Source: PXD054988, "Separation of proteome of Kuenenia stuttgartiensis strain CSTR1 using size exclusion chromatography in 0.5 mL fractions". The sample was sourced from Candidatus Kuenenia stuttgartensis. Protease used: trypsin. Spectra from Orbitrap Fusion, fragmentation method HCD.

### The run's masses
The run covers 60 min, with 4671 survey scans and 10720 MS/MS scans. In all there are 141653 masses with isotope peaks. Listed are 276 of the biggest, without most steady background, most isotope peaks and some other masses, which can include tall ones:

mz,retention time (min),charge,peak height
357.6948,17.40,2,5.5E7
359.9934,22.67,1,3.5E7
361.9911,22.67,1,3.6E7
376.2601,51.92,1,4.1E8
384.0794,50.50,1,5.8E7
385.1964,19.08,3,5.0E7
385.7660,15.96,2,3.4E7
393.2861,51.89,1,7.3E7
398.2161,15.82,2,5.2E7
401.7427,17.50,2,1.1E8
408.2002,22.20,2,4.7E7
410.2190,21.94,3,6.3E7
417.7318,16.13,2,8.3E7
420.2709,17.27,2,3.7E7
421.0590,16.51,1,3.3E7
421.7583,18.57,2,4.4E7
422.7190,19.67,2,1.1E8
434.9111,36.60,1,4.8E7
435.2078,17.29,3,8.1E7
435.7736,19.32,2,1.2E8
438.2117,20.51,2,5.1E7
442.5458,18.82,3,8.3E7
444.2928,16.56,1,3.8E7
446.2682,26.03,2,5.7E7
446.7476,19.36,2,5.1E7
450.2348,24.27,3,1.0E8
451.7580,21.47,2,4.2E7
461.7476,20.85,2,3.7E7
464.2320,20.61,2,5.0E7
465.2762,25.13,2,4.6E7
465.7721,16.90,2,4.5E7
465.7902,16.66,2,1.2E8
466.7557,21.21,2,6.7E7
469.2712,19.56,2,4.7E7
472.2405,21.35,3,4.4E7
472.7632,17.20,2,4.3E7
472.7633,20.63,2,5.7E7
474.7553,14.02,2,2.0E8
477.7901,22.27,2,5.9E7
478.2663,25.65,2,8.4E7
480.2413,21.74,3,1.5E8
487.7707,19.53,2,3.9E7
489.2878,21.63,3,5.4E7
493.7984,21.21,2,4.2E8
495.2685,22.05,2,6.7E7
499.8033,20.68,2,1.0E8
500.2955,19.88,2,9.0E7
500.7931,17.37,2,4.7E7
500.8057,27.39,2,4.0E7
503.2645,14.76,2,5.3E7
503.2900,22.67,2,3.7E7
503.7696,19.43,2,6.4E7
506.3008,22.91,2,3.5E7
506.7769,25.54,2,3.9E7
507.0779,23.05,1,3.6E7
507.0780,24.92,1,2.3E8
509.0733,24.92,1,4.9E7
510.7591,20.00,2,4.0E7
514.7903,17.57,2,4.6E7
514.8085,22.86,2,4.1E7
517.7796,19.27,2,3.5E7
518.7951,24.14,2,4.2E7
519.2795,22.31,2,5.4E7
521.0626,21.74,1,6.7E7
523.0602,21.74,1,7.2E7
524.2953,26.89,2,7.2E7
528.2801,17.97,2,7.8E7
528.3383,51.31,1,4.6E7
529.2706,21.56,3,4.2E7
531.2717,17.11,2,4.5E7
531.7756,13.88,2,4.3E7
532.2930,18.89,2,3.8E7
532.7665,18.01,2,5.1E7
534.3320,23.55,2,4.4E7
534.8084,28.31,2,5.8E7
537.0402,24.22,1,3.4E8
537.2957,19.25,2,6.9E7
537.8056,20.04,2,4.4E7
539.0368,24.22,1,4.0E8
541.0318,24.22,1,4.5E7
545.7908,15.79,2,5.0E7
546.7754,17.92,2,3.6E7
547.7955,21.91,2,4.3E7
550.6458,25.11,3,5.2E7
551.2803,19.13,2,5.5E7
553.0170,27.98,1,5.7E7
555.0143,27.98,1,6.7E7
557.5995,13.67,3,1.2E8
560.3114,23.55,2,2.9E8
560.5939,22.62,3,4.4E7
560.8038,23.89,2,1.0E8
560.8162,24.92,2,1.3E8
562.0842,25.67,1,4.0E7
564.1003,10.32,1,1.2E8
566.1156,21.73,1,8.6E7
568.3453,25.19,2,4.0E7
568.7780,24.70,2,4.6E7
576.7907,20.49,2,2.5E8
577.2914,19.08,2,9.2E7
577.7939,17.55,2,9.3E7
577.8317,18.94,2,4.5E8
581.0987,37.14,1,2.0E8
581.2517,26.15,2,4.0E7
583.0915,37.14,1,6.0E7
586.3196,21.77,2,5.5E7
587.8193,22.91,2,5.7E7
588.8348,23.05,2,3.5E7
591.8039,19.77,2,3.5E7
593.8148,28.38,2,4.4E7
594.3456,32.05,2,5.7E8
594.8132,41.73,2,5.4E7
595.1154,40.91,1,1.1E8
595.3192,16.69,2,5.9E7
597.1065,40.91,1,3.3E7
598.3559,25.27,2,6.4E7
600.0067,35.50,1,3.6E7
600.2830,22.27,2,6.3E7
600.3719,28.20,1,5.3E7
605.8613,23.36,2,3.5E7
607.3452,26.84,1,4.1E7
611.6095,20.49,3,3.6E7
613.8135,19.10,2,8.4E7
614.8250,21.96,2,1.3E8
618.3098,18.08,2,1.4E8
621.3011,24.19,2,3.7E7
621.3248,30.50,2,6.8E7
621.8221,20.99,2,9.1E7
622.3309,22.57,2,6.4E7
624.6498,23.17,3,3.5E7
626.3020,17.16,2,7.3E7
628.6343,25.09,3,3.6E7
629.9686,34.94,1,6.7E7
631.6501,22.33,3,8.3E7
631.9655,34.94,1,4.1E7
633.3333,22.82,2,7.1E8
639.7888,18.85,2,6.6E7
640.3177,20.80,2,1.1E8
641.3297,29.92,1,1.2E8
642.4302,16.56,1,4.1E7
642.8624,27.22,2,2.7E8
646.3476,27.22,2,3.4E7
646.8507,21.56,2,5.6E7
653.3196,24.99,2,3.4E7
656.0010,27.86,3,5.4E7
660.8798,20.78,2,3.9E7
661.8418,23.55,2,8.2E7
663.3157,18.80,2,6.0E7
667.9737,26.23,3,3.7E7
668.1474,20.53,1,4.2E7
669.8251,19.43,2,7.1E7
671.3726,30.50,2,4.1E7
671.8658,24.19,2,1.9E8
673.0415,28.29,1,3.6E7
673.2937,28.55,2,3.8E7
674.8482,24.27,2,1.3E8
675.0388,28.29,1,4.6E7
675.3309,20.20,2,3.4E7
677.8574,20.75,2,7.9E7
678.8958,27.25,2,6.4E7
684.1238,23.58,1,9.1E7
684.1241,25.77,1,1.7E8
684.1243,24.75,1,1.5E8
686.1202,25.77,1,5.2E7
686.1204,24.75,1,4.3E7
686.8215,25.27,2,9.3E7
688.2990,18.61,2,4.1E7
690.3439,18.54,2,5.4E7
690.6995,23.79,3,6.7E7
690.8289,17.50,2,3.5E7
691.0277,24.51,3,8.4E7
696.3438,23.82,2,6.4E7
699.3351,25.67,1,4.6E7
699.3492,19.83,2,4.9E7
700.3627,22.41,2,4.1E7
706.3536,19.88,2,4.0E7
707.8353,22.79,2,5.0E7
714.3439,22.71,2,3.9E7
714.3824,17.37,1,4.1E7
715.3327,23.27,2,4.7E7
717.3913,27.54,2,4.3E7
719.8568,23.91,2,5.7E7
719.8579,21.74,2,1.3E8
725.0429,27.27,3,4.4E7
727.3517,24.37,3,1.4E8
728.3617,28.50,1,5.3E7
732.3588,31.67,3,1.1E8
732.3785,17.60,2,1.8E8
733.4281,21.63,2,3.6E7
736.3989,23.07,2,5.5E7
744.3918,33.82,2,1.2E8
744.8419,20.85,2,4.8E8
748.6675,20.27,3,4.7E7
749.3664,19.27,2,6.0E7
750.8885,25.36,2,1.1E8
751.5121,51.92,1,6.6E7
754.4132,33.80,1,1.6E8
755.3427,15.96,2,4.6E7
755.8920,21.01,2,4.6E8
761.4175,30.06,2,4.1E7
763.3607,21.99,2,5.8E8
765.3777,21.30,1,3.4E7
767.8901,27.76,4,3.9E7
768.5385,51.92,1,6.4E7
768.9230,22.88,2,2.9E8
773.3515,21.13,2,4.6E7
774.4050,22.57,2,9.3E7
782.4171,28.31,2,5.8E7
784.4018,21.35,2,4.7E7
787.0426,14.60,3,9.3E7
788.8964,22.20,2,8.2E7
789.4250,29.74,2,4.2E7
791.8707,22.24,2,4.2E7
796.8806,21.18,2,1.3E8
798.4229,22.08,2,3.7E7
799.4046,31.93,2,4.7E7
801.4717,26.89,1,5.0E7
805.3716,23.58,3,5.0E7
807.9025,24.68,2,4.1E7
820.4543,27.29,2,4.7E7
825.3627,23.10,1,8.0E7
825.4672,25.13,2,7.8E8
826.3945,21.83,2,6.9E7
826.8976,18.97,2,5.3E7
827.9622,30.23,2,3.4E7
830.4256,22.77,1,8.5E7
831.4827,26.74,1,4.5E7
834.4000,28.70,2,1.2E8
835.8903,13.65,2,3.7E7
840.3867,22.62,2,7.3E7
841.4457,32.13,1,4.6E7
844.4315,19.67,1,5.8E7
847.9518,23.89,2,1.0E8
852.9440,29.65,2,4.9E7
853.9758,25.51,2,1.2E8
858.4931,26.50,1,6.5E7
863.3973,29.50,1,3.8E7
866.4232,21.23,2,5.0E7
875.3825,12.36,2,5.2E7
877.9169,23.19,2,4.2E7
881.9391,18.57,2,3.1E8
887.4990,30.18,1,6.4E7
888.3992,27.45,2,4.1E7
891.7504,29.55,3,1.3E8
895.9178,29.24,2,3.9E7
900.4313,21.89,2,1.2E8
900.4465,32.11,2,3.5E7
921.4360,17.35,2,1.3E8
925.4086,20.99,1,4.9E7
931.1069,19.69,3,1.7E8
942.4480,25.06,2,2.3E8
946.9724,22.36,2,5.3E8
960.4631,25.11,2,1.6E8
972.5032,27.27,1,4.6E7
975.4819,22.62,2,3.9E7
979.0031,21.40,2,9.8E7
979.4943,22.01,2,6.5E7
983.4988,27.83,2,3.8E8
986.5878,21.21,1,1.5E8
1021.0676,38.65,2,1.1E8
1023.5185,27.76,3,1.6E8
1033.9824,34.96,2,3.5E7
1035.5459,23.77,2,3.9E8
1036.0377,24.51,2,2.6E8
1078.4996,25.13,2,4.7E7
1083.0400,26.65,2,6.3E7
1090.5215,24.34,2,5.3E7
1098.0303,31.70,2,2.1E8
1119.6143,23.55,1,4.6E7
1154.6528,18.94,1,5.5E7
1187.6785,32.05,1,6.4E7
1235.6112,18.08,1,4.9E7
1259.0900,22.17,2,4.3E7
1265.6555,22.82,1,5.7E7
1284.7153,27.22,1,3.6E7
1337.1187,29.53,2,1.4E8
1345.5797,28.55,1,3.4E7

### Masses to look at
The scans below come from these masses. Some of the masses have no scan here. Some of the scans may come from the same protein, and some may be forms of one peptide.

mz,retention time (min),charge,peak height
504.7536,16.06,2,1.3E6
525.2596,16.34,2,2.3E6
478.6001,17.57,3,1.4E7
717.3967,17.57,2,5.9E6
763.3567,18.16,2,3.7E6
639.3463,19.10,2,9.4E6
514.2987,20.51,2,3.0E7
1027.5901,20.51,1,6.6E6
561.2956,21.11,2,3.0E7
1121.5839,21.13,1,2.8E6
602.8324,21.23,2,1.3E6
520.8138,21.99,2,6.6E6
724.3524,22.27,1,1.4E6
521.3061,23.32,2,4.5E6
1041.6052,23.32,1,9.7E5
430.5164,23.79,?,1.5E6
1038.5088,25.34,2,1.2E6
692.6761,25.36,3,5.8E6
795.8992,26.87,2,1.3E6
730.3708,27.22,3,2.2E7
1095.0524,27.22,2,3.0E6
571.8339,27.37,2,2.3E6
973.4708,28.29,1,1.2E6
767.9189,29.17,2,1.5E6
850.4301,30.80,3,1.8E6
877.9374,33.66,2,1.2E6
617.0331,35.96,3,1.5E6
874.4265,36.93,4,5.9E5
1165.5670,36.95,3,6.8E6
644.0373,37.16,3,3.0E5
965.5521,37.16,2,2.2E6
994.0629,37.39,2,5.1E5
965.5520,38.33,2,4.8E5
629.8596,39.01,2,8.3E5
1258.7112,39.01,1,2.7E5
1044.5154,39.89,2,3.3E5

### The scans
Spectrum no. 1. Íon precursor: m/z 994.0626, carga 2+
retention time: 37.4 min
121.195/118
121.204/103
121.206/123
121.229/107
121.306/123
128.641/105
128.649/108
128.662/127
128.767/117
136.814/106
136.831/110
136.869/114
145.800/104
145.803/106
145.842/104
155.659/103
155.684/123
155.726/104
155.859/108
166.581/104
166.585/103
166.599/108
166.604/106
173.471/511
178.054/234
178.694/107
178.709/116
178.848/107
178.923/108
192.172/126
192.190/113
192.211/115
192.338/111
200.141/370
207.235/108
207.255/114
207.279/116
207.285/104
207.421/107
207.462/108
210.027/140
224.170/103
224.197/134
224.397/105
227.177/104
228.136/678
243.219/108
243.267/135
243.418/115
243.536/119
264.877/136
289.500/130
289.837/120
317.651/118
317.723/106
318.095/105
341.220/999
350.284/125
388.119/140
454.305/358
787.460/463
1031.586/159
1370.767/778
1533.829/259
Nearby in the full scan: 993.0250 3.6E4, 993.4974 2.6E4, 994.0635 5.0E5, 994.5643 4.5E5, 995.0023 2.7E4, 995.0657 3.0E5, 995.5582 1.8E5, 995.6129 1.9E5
Peak annotations: 787.460 y7, 1031.586 y9, 1370.767 y12, 1533.829 y13, 228.136 b2, 341.220 b3, 454.305 b4, 200.141 a2
Possible identities:
1) (cam)-GIIIYPEIMLPLISTEK - 0.40
2) something else - 0.60
Protein: Pyruvate, phosphate dikinase (ppsA, Q1Q177, Kuenenia stuttgartiensis), if the peptide is right

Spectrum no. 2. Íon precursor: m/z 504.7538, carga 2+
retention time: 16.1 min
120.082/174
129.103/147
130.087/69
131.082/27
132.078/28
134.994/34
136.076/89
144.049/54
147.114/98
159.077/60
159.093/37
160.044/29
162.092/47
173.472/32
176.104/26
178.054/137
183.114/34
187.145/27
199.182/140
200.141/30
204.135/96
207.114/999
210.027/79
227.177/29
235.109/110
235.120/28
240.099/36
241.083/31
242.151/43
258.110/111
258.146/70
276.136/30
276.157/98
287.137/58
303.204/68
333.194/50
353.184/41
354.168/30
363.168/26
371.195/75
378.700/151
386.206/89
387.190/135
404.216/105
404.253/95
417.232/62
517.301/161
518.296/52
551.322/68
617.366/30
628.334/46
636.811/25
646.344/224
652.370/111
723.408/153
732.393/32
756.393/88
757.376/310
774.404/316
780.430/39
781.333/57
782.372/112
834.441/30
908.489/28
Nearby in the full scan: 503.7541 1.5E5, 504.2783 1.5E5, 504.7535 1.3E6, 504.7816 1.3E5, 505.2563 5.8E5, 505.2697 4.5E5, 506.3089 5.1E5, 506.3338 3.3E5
Peak annotations: 147.114 y1, 276.157 y2, 404.216 y3, 517.301 y4, 646.344 y5, 774.404 y6, 235.109 b2, 363.168 b3, 129.103 y1-H2O, 130.087 y1-NH3, 258.146 y2-H2O, 386.206 y3-H2O, 387.190 y3-NH3, 628.334 y5-H2O, 756.393 y6-H2O, 757.376 y6-NH3, 378.700 y6-H2O 2+, 207.114 a2, 240.099 QE-H2O internal, 242.151 IQ internal, 258.110 QE internal, 276.136 FQ internal, 353.184 QEI-H2O internal, 371.195 QEI internal, 120.082 imm(F)
Possible identities:
1) SFQEIQEK - 0.99
Protein: Pyruvate, phosphate dikinase (ppsA, Q1Q177, Kuenenia stuttgartiensis)

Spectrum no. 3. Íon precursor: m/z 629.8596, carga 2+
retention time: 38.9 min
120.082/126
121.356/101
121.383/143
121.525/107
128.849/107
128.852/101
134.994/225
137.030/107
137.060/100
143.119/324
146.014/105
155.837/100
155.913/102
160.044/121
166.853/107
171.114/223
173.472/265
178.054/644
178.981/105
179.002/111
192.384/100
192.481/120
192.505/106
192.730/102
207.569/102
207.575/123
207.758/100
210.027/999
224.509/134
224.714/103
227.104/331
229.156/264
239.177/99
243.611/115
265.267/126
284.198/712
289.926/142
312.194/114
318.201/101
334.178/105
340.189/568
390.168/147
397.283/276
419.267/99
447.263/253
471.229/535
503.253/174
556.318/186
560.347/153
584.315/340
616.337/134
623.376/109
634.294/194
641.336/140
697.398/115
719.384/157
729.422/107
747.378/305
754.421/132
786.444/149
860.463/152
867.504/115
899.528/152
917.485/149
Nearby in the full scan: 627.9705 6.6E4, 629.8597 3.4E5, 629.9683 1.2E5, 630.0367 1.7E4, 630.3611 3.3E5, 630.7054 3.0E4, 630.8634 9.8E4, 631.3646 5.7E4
Peak annotations: 229.156 y2, 171.114 b2, 284.198 b3, 397.283 b4, 560.347 b5, 786.444 b7, 899.528 b8, 584.315 y5-H2O, 143.119 a2, 340.189 PEI internal, 390.168 YPE internal, 471.229 PEIM internal, 503.253 IYPE internal
Possible identities:
1) GIIIYPEIMLP - 0.99
Protein: Pyruvate, phosphate dikinase (ppsA, Q1Q177, Kuenenia stuttgartiensis)

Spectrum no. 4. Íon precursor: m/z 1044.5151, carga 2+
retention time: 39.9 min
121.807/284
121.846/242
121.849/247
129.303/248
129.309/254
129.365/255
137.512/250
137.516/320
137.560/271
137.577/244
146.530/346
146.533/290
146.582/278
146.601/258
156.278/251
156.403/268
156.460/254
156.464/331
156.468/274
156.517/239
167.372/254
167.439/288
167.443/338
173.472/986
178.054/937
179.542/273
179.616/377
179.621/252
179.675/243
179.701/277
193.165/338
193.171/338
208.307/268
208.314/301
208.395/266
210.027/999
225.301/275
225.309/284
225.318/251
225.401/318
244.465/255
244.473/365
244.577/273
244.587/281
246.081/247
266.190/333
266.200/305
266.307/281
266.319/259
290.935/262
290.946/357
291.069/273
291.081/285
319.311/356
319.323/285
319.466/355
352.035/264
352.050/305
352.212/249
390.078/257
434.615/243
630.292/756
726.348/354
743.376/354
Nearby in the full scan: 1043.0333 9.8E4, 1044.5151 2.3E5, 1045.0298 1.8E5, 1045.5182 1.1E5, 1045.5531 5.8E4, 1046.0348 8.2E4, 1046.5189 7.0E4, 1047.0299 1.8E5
Peak annotations: none
Possible identities: no peptide assigned

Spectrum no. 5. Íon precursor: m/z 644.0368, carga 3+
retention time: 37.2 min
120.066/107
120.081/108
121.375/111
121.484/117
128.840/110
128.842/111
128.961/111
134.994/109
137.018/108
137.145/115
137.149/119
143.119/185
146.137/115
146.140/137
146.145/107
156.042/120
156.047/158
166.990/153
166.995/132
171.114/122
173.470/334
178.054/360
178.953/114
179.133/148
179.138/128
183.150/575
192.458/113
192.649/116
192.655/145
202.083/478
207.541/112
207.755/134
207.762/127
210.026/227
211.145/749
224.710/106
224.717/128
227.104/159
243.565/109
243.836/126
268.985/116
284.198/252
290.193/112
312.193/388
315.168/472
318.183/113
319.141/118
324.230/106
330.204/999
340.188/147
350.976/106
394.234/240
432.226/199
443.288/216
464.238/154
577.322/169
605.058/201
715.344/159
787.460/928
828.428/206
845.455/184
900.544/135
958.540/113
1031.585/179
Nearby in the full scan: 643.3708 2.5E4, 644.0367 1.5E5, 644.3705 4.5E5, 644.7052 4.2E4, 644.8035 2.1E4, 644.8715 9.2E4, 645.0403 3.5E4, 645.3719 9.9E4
Compared with scan 3, this peptide measures about 671.38 Da heavier. Shared peaks include scan 3's b2 and b3. Shifted by that mass: that scan's y2 to 900.544 (y8 here).
Peak annotations: 464.238 y4, 577.322 y5, 787.460 y7, 394.234 y7 2+, 900.544 y8, 1031.585 y9, 171.114 b2, 284.198 b3, 143.119 a2
Possible identities:
1) GIIIYPEIMLPLISTEK - 0.90
Protein: Pyruvate, phosphate dikinase (ppsA, Q1Q177, Kuenenia stuttgartiensis)

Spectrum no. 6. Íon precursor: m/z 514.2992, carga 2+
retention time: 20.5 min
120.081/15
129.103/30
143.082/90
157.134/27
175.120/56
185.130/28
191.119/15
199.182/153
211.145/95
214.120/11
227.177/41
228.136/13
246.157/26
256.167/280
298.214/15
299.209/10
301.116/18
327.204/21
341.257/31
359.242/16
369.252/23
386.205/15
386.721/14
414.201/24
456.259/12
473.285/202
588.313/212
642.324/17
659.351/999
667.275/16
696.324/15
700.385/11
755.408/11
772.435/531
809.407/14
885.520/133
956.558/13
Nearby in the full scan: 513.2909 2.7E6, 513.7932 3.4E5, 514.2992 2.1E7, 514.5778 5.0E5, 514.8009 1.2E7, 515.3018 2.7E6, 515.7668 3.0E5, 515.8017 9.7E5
Peak annotations: 175.120 y1, 246.157 y2, 359.242 y3, 473.285 y4, 588.313 y5, 659.351 y6, 772.435 y7, 386.721 y7 2+, 885.520 y8, 956.558 y9, 143.082 b2, 256.167 b3, 369.252 b4, 456.259 y4-NH3, 642.324 y6-NH3, 755.408 y7-NH3, 341.257 a4, 157.134 AL-CO internal, 185.130 AL internal, 199.182 LI-CO internal, 227.177 LI internal, 228.136 NI internal, 298.214 ALI internal, 301.116 ADN internal, 414.201 IADN internal
Possible identities:
1) AALIADNIAR - 0.99
Protein: Pyruvate, phosphate dikinase (ppsA, Q1Q177, Kuenenia stuttgartiensis)

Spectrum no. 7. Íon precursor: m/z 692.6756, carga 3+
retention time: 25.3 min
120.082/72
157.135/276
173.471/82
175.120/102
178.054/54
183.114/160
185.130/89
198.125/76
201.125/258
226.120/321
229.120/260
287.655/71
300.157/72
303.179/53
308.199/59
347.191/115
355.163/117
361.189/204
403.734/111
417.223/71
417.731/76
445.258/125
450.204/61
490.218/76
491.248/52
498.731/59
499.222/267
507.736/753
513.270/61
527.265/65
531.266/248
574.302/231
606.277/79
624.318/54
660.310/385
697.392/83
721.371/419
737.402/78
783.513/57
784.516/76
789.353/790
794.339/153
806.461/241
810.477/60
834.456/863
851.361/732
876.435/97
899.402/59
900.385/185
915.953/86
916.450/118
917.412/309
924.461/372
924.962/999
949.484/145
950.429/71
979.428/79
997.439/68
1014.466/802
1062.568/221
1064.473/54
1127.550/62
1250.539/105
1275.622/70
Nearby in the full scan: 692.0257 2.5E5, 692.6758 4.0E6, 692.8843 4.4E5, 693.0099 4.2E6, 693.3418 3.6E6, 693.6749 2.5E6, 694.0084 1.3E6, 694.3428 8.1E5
Peak annotations: 175.120 y1, 303.179 y2, 417.223 y3, 531.266 y4, 660.310 y5, 789.353 y6, 917.412 y7, 1014.466 y8, 507.736 y8 2+, 1127.550 y9, 924.461 y15 2+, 229.120 b2, 949.484 b8, 1062.568 b9, 899.402 y7-H2O, 900.385 y7-NH3, 450.204 y7-H2O 2+, 997.439 y8-NH3, 498.731 y8-H2O 2+, 499.222 y8-NH3 2+, 915.953 y15-NH3 2+, 201.125 a2, 198.125 PQ-CO internal, 226.120 PQ internal, 308.199 PPL internal, 355.163 PQE internal, 445.258 PPLH internal, 527.265 LHEF internal, 574.302 PPLHE internal, 624.318 PLHEF internal, 721.371 PPLHEF internal, 737.402 PLHEFL internal, 120.082 imm(F), 916.450 y15-NH3 2+ iso1
Possible identities:
1) LDPPLHEFLPQEENNQR - 0.99
Protein: Pyruvate, phosphate dikinase (ppsA, Q1Q177, Kuenenia stuttgartiensis)

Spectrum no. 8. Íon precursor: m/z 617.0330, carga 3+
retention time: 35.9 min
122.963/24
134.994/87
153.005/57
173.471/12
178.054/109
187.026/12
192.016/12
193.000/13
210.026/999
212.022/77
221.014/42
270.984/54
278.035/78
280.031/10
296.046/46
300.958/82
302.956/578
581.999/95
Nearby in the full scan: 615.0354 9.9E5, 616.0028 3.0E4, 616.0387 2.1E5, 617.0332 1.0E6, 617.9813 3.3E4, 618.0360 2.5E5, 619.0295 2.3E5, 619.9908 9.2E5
Peak annotations: none
Possible identities: no reliable match

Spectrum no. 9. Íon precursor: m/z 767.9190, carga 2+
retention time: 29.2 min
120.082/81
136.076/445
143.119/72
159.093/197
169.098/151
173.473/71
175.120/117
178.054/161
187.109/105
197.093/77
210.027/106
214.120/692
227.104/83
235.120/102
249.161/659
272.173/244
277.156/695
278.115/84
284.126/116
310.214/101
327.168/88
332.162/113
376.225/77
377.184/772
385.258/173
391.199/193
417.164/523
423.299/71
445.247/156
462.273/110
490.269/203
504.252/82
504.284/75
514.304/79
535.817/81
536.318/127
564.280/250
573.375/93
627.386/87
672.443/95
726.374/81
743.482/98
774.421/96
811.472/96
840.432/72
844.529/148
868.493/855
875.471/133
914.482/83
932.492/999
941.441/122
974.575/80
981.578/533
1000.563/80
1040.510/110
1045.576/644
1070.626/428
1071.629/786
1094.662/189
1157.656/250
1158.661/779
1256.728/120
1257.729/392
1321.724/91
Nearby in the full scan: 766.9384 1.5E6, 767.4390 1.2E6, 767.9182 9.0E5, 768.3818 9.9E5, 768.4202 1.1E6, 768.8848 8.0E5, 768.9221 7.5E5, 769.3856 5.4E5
Peak annotations: 175.120 y1, 272.173 y2, 385.258 y3, 514.304 y4, 627.386 y5, 774.421 y6, 875.471 y7, 932.492 y8, 1045.576 y9, 1158.661 y10, 1321.724 y11, 214.120 b2, 377.184 b3, 490.269 b4, 811.472 y7-CH4SO, 868.493 y8-CH4SO, 914.482 y8-H2O, 981.578 y9-CH4SO, 1094.662 y10-CH4SO, 1257.729 y11-CH4SO, 197.093 b2-NH3, 462.273 a4, 391.199 NYL internal, 504.284 NYLI internal, 136.076 imm(Y)
Possible identities:
1) VNYLIGTM(ox)IELPR - 0.99
Protein: Pyruvate, phosphate dikinase (ppsA, Q1Q177, Kuenenia stuttgartiensis)

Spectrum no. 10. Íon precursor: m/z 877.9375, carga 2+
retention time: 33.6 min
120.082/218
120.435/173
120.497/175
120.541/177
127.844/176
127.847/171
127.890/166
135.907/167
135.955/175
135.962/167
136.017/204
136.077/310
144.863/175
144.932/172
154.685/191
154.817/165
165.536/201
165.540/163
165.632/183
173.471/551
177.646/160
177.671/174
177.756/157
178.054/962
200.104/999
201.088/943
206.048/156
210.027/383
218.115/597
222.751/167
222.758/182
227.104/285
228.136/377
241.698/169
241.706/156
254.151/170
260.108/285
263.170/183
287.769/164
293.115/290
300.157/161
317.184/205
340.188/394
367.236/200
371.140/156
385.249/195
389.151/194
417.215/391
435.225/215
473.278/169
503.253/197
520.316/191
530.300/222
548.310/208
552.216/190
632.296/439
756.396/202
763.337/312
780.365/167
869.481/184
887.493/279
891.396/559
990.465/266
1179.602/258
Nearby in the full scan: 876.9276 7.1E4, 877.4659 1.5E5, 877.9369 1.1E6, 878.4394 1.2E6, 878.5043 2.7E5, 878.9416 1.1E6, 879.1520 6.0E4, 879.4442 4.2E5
Peak annotations: 218.115 y2, 317.184 y3, 385.249 b4, 548.310 b5, 887.493 b8, 1179.602 b10, 200.104 y2-H2O, 201.088 y2-NH3, 300.157 y3-NH3, 367.236 b4-H2O, 530.300 b5-H2O, 756.396 b7-H2O, 869.481 b8-H2O, 520.316 a5, 340.188 PEI internal, 371.140 EMQ-H2O internal, 389.151 EMQ internal, 435.225 GITY internal, 503.253 YPEI internal, 552.216 YEMQ internal, 632.296 PEIYE internal, 763.337 PEIYEM internal, 136.077 imm(Y)
Possible identities:
1) LGITYPEIYEMQVQA - 0.90
Protein: Pyruvate, phosphate dikinase (ppsA, Q1Q177, Kuenenia stuttgartiensis)

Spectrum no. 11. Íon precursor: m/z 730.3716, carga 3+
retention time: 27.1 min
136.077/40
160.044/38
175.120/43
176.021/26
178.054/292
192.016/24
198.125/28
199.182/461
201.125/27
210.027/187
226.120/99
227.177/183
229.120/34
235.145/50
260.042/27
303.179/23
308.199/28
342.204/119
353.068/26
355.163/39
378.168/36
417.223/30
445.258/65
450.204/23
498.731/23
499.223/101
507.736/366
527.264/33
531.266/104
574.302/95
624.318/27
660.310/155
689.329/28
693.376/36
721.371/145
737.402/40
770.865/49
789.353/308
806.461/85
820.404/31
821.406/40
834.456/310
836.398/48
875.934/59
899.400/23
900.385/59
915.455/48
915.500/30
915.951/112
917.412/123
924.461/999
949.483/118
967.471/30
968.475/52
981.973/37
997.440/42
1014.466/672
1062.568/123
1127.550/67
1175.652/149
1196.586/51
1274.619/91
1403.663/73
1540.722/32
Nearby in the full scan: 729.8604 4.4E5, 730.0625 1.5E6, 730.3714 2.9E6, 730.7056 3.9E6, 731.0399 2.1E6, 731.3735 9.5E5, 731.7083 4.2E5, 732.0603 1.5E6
Relative to scan 7, this peptide measures about 113.09 Da heavier. The peaks in common include that scan's y4, y5, y6, y7, y8, y8 2+, y9 and y15 2+. Shifted by that mass: scan 7's b2 to 342.204 (b3 here), b8 to 1062.568 (b9 here), b9 to 1175.652 (b10 here).
Peak annotations: 175.120 y1, 303.179 y2, 417.223 y3, 531.266 y4, 660.310 y5, 789.353 y6, 917.412 y7, 1014.466 y8, 507.736 y8 2+, 1127.550 y9, 1274.619 y10, 1403.663 y11, 1540.722 y12, 770.865 y12 2+, 875.934 y14 2+, 924.461 y15 2+, 981.973 y16 2+, 227.177 b2, 342.204 b3, 915.500 b8, 1062.568 b9, 1175.652 b10, 899.400 y7-H2O, 900.385 y7-NH3, 450.204 y7-H2O 2+, 997.440 y8-NH3, 498.731 y8-H2O 2+, 499.223 y8-NH3 2+, 915.455 y15-H2O 2+, 915.951 y15-NH3 2+, 199.182 a2, 198.125 PQ-CO internal, 201.125 LD-CO internal, 226.120 PQ internal, 229.120 LD internal, 308.199 PPL internal, 355.163 PQE internal, 445.258 PPLH internal, 527.264 LHEF internal, 574.302 PPLHE internal, 624.318 PLHEF internal, 721.371 PPLHEF internal, 737.402 PLHEFL internal
Possible identities:
1) LLDPPLHEFLPQEENNQR - 0.99
Protein: Pyruvate, phosphate dikinase (ppsA, Q1Q177, Kuenenia stuttgartiensis)

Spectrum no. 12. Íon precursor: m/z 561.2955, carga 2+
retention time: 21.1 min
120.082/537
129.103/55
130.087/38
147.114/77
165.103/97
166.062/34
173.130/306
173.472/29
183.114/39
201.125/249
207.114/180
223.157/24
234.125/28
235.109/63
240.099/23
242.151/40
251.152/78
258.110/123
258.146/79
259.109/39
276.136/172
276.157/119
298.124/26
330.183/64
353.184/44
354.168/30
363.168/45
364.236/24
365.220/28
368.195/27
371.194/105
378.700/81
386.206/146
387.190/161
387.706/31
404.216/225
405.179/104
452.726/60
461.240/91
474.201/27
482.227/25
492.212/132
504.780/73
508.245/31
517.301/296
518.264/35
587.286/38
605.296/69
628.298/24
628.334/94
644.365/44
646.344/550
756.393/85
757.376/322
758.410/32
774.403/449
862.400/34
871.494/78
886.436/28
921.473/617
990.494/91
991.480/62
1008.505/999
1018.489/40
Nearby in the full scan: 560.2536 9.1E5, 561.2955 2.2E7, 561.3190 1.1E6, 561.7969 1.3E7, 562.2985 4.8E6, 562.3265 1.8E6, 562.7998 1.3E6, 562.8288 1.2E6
Relative to scan 2, this peptide measures about 113.08 Da heavier. Shared peaks include that scan's y1, y2, y3, y4, y5 and y6.
Peak annotations: 147.114 y1, 276.157 y2, 404.216 y3, 517.301 y4, 646.344 y5, 774.403 y6, 387.706 y6 2+, 921.473 y7, 461.240 y7 2+, 1008.505 y8, 201.125 b2, 605.296 b5, 129.103 y1-H2O, 130.087 y1-NH3, 258.146 y2-H2O, 386.206 y3-H2O, 387.190 y3-NH3, 628.334 y5-H2O, 756.393 y6-H2O, 757.376 y6-NH3, 378.700 y6-H2O 2+, 452.726 y7-NH3 2+, 990.494 y8-H2O, 991.480 y8-NH3, 183.114 b2-H2O, 330.183 b3-H2O, 587.286 b5-H2O, 173.130 a2, 207.114 SF-CO internal, 235.109 SF internal, 240.099 QE-H2O internal, 242.151 IQ internal, 258.110 QE internal, 276.136 FQ internal, 353.184 QEI-H2O internal, 363.168 SFQ internal, 371.194 QEI internal, 405.179 FQE internal, 492.212 SFQE internal, 518.264 FQEI internal, 120.082 imm(F)
Possible identities:
1) ISFQEIQEK - 0.99
Protein: Pyruvate, phosphate dikinase (ppsA, Q1Q177, Kuenenia stuttgartiensis)

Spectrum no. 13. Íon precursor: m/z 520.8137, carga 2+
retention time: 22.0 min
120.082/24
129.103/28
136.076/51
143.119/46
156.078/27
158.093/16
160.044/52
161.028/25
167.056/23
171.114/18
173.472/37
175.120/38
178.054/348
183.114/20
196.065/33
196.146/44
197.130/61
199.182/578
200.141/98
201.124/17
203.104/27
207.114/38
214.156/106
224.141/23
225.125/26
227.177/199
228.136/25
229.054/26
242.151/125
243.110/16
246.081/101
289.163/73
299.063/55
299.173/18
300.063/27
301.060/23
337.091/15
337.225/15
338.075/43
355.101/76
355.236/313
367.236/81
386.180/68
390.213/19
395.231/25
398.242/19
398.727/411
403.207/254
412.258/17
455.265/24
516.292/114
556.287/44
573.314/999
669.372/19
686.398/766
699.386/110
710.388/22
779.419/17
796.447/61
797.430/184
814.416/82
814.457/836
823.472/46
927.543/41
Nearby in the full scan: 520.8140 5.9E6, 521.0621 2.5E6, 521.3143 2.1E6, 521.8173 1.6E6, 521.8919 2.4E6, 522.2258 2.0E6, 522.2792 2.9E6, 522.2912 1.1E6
Peak annotations: 175.120 y1, 289.163 y3, 403.207 y4, 516.292 y5, 573.314 y6, 686.398 y7, 814.457 y8, 927.543 y9, 227.177 b2, 355.236 b3, 158.093 y1-NH3, 386.180 y4-NH3, 556.287 y6-NH3, 669.372 y7-NH3, 797.430 y8-NH3, 337.225 b3-H2O, 199.182 a2, 143.119 IG-CO internal, 171.114 IG internal, 200.141 IN-CO internal, 214.156 IQ-CO internal, 228.136 IN internal, 242.151 IQ internal, 299.173 QIG internal, 398.242 IGIN internal, 412.258 IQIG internal
Possible identities:
1) LIQIGINGGR - 0.99
Protein: Pyruvate, phosphate dikinase (ppsA, Q1Q177, Kuenenia stuttgartiensis)

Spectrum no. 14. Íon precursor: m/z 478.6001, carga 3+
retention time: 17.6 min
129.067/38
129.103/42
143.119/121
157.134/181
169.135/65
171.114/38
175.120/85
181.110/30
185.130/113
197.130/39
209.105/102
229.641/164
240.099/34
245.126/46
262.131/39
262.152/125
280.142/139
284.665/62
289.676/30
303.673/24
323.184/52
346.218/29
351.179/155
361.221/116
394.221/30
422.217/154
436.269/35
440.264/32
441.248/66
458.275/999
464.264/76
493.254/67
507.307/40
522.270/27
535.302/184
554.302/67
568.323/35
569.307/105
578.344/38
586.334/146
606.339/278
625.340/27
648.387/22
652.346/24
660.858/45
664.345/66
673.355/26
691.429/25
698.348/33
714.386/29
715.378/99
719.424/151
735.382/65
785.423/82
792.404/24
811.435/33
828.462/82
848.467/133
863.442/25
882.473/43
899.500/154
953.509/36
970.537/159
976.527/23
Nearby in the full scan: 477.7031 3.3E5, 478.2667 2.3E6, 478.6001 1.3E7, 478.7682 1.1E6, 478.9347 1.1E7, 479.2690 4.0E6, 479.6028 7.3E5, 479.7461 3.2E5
Peak annotations: 175.120 y1, 262.152 y2, 361.221 y3, 458.275 y4, 229.641 y4 2+, 586.334 y5, 715.378 y6, 828.462 y7, 899.500 y8, 970.537 y9, 554.302 y10 2+, 625.340 y12 2+, 660.858 y13 2+, 185.130 b2, 464.264 b5, 535.302 b6, 606.339 b7, 303.673 b7 2+, 719.424 b8, 848.467 b9, 976.527 b10, 245.126 y2-NH3, 440.264 y4-H2O, 441.248 y4-NH3, 568.323 y5-H2O, 569.307 y5-NH3, 284.665 y5-H2O 2+, 698.348 y6-NH3, 811.435 y7-NH3, 882.473 y8-NH3, 953.509 y9-NH3, 652.346 y13-NH3 2+, 157.134 a2, 436.269 a5, 507.307 a6, 578.344 a7, 691.429 a8, 169.135 PV-CO internal, 181.110 AH-CO internal, 197.130 PV internal, 209.105 AH internal, 280.142 AAH internal, 351.179 AAAH internal
Possible identities:
1) LAAAHAALEQPVSR - 0.99
Protein: Pyruvate, phosphate dikinase (ppsA, Q1Q177, Kuenenia stuttgartiensis)

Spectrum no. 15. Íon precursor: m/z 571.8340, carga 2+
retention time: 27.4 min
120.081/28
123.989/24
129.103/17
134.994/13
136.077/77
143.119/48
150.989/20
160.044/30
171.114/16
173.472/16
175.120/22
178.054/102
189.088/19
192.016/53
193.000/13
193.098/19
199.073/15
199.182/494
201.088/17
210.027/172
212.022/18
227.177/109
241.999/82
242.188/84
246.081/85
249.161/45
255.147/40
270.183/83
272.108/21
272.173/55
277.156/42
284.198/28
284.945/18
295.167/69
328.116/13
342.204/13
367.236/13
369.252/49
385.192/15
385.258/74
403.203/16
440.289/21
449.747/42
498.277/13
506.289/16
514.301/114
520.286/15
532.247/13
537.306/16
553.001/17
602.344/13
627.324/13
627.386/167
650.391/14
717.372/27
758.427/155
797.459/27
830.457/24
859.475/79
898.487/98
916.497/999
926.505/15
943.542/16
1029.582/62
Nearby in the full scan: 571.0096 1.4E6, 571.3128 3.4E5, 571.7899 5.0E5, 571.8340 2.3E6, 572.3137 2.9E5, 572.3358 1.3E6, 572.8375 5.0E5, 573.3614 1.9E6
Compared with scan 9, this peptide measures about 392.17 Da lighter. Recurring here: that scan's y1, y2, y3, y4 and y5.
Peak annotations: 175.120 y1, 272.173 y2, 385.258 y3, 514.301 y4, 627.386 y5, 758.427 y6, 859.475 y7, 916.497 y8, 1029.582 y9, 227.177 b2, 284.198 b3, 255.147 y2-NH3, 898.487 y8-H2O, 449.747 y8-H2O 2+, 506.289 y9-H2O 2+, 367.236 b4-H2O, 498.277 b5-H2O, 199.182 a2, 143.119 IG-CO internal, 171.114 IG internal, 403.203 IGTM internal
Possible identities:
1) LIGTMIELPR - 0.99
Protein: Pyruvate, phosphate dikinase (ppsA, Q1Q177, Kuenenia stuttgartiensis)

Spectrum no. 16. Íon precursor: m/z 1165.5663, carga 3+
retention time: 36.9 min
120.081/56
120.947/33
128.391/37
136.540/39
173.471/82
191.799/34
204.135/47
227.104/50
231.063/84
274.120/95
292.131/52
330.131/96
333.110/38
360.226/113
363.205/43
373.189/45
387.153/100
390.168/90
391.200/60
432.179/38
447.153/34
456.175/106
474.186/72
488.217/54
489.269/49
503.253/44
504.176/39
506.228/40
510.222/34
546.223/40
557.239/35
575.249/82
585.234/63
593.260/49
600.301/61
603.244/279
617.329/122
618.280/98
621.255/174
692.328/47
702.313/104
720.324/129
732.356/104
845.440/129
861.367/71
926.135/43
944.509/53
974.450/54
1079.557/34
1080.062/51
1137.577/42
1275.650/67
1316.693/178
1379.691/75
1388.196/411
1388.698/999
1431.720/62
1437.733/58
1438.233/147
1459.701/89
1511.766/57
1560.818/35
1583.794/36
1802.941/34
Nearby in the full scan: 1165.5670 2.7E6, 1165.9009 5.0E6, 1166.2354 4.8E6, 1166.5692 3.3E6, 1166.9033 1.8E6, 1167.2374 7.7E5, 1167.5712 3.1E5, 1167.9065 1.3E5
Peak annotations: 204.135 y2, 360.226 y4, 489.269 y5, 617.329 y6, 732.356 y7, 845.440 y8, 944.509 y9, 1316.693 y12, 1431.720 y13, 1079.557 y19 2+, 1388.196 y24 2+, 1437.733 y25 2+, 231.063 b2, 330.131 b3, 387.153 b4, 474.186 b5, 621.255 b6, 720.324 b7, 600.301 y6-NH3, 1379.691 y24-NH3 2+, 456.175 b5-H2O, 603.244 b6-H2O, 702.313 b7-H2O, 593.260 a6, 692.328 a7, 227.104 PE internal, 274.120 GSF-H2O internal, 292.131 GSF internal, 373.189 PFQ internal, 390.168 PEY internal, 391.200 VGSF internal, 488.217 DPFQ internal, 503.253 PEYI internal, 506.228 YIDN internal, 618.280 PEYID internal, 120.081 imm(F), 1080.062 y19 2+ iso1, 1388.698 y24 2+ iso1, 1438.233 y25 2+ iso1
Possible identities:
1) DDVGSFVPEYIDNEILEKDPFQVLDQEGVGK - 0.99
Protein: Pyruvate, phosphate dikinase (ppsA, Q1Q177, Kuenenia stuttgartiensis)

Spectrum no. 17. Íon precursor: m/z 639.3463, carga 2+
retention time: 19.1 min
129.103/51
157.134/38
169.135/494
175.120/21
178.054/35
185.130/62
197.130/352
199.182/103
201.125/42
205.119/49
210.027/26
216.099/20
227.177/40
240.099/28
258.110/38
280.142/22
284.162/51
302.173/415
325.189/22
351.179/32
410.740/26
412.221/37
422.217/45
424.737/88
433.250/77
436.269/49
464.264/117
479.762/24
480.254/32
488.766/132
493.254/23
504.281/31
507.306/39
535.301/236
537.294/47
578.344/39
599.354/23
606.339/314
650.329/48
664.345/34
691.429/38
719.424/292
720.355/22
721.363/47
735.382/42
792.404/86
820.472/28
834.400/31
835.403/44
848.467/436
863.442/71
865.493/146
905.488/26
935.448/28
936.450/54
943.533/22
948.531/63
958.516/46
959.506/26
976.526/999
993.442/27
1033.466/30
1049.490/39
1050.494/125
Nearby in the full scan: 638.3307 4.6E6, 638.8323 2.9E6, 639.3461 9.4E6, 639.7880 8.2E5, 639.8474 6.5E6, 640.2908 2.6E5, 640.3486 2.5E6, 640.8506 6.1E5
Against scan 14, the neutral mass is about 156.10 Da lighter. Recurring here: scan 14's b2, b5, b6, b7, b8, b9 and b10. Moved by the same mass: that scan's y3 to 205.119 (y2 here), y4 to 302.173 (y3 here).
Peak annotations: 205.119 y2, 302.173 y3, 185.130 b2, 464.264 b5, 535.301 b6, 606.339 b7, 719.424 b8, 848.467 b9, 424.737 b9 2+, 976.526 b10, 488.766 b10 2+, 537.294 b11 2+, 284.162 y3-H2O, 412.221 y4-H2O, 958.516 b10-H2O, 959.506 b10-NH3, 479.762 b10-H2O 2+, 480.254 b10-NH3 2+, 157.134 a2, 436.269 a5, 507.306 a6, 578.344 a7, 691.429 a8, 820.472 a9, 948.531 a10, 169.135 PV-CO internal, 197.130 PV internal, 240.099 EQ-H2O internal, 258.110 EQ internal, 280.142 AAH internal, 325.189 QPV internal, 351.179 AAAH internal
Possible identities:
1) LAAAHAALEQPVS - 0.99
Protein: Pyruvate, phosphate dikinase (ppsA, Q1Q177, Kuenenia stuttgartiensis)

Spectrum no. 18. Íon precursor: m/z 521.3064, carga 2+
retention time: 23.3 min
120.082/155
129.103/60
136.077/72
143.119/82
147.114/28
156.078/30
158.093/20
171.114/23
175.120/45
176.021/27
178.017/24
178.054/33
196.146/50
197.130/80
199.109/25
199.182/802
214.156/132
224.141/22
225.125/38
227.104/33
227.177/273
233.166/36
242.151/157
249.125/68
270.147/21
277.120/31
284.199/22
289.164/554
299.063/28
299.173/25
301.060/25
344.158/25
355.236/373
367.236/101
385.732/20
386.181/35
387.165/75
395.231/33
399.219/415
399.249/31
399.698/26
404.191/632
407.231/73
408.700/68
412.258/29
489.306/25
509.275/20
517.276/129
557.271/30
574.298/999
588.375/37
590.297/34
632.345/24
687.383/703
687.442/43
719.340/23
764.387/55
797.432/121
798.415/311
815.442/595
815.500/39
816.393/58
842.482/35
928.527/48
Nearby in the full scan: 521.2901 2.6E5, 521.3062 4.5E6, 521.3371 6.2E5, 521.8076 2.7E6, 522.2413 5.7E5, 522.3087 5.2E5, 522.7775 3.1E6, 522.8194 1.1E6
Relative to scan 13, the neutral mass is about 0.99 Da heavier. Shared peaks include scan 13's b2, b3, y1 and y3. Shifted by that mass: that scan's y4 to 404.191, y5 to 517.276, y6 to 574.298, y7 to 687.383, y8 to 815.442.
Peak annotations: 175.120 y1, 289.164 y3, 404.191 y4, 517.276 y5, 574.298 y6, 687.383 y7, 815.442 y8, 928.527 y9, 227.177 b2, 355.236 b3, 158.093 y1-NH3, 386.181 y4-H2O, 387.165 y4-NH3, 557.271 y6-NH3, 798.415 y8-NH3, 199.182 a2, 143.119 IG-CO internal, 171.114 IG internal, 214.156 IQ-CO internal, 242.151 IQ internal, 284.199 IGI internal, 299.173 QIG internal, 412.258 IQIG internal
Possible identities:
1) LIQIGIN(deam)GGR - 0.99
Protein: Pyruvate, phosphate dikinase (ppsA, Q1Q177, Kuenenia stuttgartiensis)

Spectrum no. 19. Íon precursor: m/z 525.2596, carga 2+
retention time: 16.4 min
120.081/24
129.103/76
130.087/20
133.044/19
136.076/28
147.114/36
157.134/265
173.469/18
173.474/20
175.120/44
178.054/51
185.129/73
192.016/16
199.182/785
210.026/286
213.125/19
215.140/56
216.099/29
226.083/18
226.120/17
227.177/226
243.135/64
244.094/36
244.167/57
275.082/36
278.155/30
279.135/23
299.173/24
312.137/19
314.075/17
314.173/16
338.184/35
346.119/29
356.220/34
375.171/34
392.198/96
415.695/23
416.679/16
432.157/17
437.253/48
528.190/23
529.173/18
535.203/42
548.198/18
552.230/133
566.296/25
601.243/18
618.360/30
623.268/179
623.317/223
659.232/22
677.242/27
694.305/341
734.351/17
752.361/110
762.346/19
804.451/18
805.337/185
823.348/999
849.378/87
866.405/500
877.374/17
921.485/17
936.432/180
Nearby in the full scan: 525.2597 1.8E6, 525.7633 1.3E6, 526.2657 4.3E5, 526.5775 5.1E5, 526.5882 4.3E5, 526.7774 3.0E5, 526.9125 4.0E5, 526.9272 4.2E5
Peak annotations: 147.114 y1, 278.155 y2, 392.198 y3, 552.230 y4, 623.268 y5, 312.137 y5 2+, 694.305 y6, 823.348 y7, 936.432 y8, 227.177 b2, 356.220 b3, 129.103 y1-H2O, 130.087 y1-NH3, 375.171 y3-NH3, 535.203 y4-NH3, 805.337 y7-H2O, 199.182 a2, 215.140 IE-CO internal, 243.135 IE internal, 275.082 C(cam)N internal, 314.173 IEA internal, 346.119 AC(cam)N internal, 432.157 EAAC(cam) internal, 133.044 imm(C(cam))
Possible identities:
1) IIEAAC(cam)NMK - 0.99
Protein: Pyruvate, phosphate dikinase (ppsA, Q1Q177, Kuenenia stuttgartiensis)

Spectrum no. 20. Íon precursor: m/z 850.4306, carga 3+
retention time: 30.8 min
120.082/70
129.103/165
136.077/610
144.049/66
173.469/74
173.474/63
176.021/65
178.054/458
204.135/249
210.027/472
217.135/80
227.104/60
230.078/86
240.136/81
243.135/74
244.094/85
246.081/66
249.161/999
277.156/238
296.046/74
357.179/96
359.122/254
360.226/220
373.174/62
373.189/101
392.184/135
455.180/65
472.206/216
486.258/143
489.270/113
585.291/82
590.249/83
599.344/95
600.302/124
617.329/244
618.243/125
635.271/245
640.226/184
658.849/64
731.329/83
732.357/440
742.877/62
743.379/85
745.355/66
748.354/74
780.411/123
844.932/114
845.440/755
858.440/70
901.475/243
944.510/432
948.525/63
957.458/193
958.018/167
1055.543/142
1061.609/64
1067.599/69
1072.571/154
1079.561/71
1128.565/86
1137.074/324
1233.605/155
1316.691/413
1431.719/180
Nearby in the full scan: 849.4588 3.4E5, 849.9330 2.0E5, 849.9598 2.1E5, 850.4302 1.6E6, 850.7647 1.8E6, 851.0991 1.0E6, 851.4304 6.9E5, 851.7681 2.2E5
Relative to scan 16, the neutral mass is about 945.41 Da lighter. Shared peaks include that scan's y5, y6, y7, y8, y9, y12, y13 and y19 2+.
Peak annotations: 204.135 y2, 360.226 y4, 489.270 y5, 617.329 y6, 732.357 y7, 845.440 y8, 944.510 y9, 1072.571 y10, 1316.691 y12, 658.849 y12 2+, 1431.719 y13, 780.411 y14 2+, 844.932 y15 2+, 901.475 y16 2+, 958.018 y17 2+, 1079.561 y19 2+, 1137.074 y20 2+, 277.156 b2, 392.184 b3, 635.271 b5, 748.354 b6, 1233.605 b10, 129.103 y1-H2O, 600.302 y6-NH3, 1055.543 y10-NH3, 1128.565 y20-NH3 2+, 618.243 b5-NH3, 731.329 b6-NH3, 249.161 a2, 230.078 DN internal, 243.135 EI internal, 244.094 NE internal, 357.179 NEI internal, 359.122 DNE internal, 373.174 EKD internal, 373.189 PFQ internal, 472.206 IDNE internal, 486.258 LEKD internal, 120.082 imm(F), 136.077 imm(Y)
Possible identities:
1) YIDNEILEKDPFQVLDQEGVGK - 0.99
Protein: Pyruvate, phosphate dikinase (ppsA, Q1Q177, Kuenenia stuttgartiensis)

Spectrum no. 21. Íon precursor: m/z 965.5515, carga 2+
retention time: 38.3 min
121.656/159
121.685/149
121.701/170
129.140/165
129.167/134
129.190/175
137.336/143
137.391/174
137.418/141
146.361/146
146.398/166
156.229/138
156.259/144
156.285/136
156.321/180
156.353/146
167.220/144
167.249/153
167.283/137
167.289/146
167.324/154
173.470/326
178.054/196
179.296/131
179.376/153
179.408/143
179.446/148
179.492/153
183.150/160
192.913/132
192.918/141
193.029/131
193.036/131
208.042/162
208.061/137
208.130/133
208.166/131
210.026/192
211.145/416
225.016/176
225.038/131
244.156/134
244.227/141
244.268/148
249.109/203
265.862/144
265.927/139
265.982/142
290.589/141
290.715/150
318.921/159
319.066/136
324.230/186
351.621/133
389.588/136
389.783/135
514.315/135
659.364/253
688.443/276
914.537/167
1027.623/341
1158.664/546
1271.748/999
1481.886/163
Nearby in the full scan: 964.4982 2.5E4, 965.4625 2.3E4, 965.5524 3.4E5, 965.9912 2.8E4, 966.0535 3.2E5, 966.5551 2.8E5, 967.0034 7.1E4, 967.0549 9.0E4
Peak annotations: 249.109 y2, 659.364 y6, 688.443 b6, 914.537 b8, 1027.623 b9, 514.315 b9 2+, 1158.664 b10, 1271.748 b11, 1481.886 b13, 324.230 LPL internal
Possible identities:
1) KGIIIYPEIMLPLISTE - 0.90
Protein: Pyruvate, phosphate dikinase (ppsA, Q1Q177, Kuenenia stuttgartiensis)

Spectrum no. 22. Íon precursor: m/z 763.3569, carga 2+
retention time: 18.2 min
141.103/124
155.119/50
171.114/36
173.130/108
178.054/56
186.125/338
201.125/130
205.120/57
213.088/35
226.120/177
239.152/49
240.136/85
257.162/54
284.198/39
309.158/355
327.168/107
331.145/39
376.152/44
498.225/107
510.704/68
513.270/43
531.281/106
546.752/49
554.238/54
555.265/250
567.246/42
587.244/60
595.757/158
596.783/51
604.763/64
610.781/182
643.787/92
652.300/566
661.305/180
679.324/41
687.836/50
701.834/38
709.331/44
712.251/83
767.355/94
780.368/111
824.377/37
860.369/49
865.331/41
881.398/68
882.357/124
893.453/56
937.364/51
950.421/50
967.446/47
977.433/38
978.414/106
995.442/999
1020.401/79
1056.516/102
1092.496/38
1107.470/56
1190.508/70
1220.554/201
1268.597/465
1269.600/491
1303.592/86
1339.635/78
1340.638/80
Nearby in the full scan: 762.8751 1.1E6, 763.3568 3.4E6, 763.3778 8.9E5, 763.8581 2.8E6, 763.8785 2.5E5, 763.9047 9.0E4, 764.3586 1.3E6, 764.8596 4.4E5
Peak annotations: 205.120 y2, 531.281 y5, 171.114 b2, 284.198 b3, 767.355 b7, 824.377 b8, 881.398 b9, 995.442 b10, 498.225 b10 2+, 1092.496 b11, 546.752 b11 2+, 1220.554 b12, 610.781 b12 2+, 661.305 b13 2+, 513.270 y5-H2O, 977.433 b10-H2O, 978.414 b10-NH3, 1303.592 b13-H2O, 652.300 b13-H2O 2+, 701.834 b14-H2O 2+, 967.446 a10, 309.158 PQT-H2O internal, 327.168 PQT internal, 331.145 GIC(cam) internal
Possible identities:
1) IGIC(cam)GEHGGNPQTVS - 0.99
Protein: Pyruvate, phosphate dikinase (ppsA, Q1Q177, Kuenenia stuttgartiensis)

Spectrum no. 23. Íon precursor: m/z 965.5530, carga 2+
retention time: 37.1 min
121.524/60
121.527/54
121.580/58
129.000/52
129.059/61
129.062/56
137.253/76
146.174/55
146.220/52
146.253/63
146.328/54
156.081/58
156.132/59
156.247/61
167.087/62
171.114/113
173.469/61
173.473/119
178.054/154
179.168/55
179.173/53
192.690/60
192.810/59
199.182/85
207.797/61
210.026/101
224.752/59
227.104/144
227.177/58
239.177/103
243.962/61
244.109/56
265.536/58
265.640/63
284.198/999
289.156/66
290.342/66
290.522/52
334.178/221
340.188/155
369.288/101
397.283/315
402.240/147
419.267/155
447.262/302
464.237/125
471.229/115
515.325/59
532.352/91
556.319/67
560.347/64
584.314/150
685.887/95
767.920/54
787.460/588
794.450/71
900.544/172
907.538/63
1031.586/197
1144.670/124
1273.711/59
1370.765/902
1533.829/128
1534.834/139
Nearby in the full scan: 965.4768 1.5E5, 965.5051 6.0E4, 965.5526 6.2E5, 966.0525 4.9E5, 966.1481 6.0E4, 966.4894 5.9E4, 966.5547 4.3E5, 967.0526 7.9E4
Same neutral mass as scan 5, at another charge and at about the same time. The peaks in common include that scan's b2, b3, y4, y7, y8 and y9.
Peak annotations: 464.237 y4, 787.460 y7, 900.544 y8, 1031.586 y9, 1144.670 y10, 1273.711 y11, 1370.765 y12, 685.887 y12 2+, 1533.829 y13, 171.114 b2, 284.198 b3, 397.283 b4, 560.347 b5, 369.288 a4, 532.352 a5, 199.182 II-CO internal, 227.104 PE internal, 227.177 II internal, 340.188 PEI internal, 471.229 PEIM internal, 584.314 PEIML internal, 1534.834 y13 iso1
Possible identities:
1) GIIIYPEIMLPLISTEK - 0.99
Protein: Pyruvate, phosphate dikinase (ppsA, Q1Q177, Kuenenia stuttgartiensis)

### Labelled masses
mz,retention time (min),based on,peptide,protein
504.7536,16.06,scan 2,SFQEIQEK,ppsA
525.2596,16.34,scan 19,IIEAAC(cam)NMK,ppsA
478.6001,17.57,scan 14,LAAAHAALEQPVSR,ppsA
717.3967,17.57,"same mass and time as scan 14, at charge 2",LAAAHAALEQPVSR,ppsA
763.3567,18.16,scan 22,IGIC(cam)GEHGGNPQTVS,ppsA
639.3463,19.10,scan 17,LAAAHAALEQPVS,ppsA
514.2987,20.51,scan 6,AALIADNIAR,ppsA
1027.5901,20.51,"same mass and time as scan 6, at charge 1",AALIADNIAR,ppsA
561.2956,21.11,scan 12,ISFQEIQEK,ppsA
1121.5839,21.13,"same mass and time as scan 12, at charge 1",ISFQEIQEK,ppsA
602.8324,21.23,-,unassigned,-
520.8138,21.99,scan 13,LIQIGINGGR,ppsA
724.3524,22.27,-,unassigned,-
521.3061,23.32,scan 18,LIQIGIN(deam)GGR,ppsA
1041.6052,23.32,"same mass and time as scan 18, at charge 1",LIQIGIN(deam)GGR,ppsA
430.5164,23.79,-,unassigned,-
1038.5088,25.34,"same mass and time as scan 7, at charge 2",LDPPLHEFLPQEENNQR,ppsA
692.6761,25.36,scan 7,LDPPLHEFLPQEENNQR,ppsA
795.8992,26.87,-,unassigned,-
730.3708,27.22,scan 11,LLDPPLHEFLPQEENNQR,ppsA
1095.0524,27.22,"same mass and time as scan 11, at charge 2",LLDPPLHEFLPQEENNQR,ppsA
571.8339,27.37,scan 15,LIGTMIELPR,ppsA
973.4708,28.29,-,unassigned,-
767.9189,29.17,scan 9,VNYLIGTM(ox)IELPR,ppsA
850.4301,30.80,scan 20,YIDNEILEKDPFQVLDQEGVGK,ppsA
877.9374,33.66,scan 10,LGITYPEIYEMQVQA,ppsA
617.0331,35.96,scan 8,unassigned,-
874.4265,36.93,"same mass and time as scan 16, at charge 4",DDVGSFVPEYIDNEILEKDPFQVLDQEGVGK,ppsA
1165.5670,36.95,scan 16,DDVGSFVPEYIDNEILEKDPFQVLDQEGVGK,ppsA
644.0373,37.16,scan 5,GIIIYPEIMLPLISTEK,ppsA
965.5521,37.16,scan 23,GIIIYPEIMLPLISTEK,ppsA
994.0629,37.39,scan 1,(cam)-GIIIYPEIMLPLISTEK (only a guess),"ppsA, if the peptide is right"
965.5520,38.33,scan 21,KGIIIYPEIMLPLISTE,ppsA
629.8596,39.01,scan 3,GIIIYPEIMLP,ppsA
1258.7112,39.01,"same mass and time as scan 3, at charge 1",GIIIYPEIMLP,ppsA
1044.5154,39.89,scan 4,unassigned,-

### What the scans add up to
- Scans 2, 3, 5, 6, 7, 9, 10, 11, 12, 13, 14, 15, 16, 17, 18, 19, 20, 21, 22 and 23: 18 peptides of Pyruvate, phosphate dikinase (ppsA, Q1Q177, Kuenenia stuttgartiensis). These scans cover residues 661-678, 686-694, 712-735, 737-754, 778-800, 822-862, 870-884 and 906-919 of its 922 residues. Scan 1 may belong here too.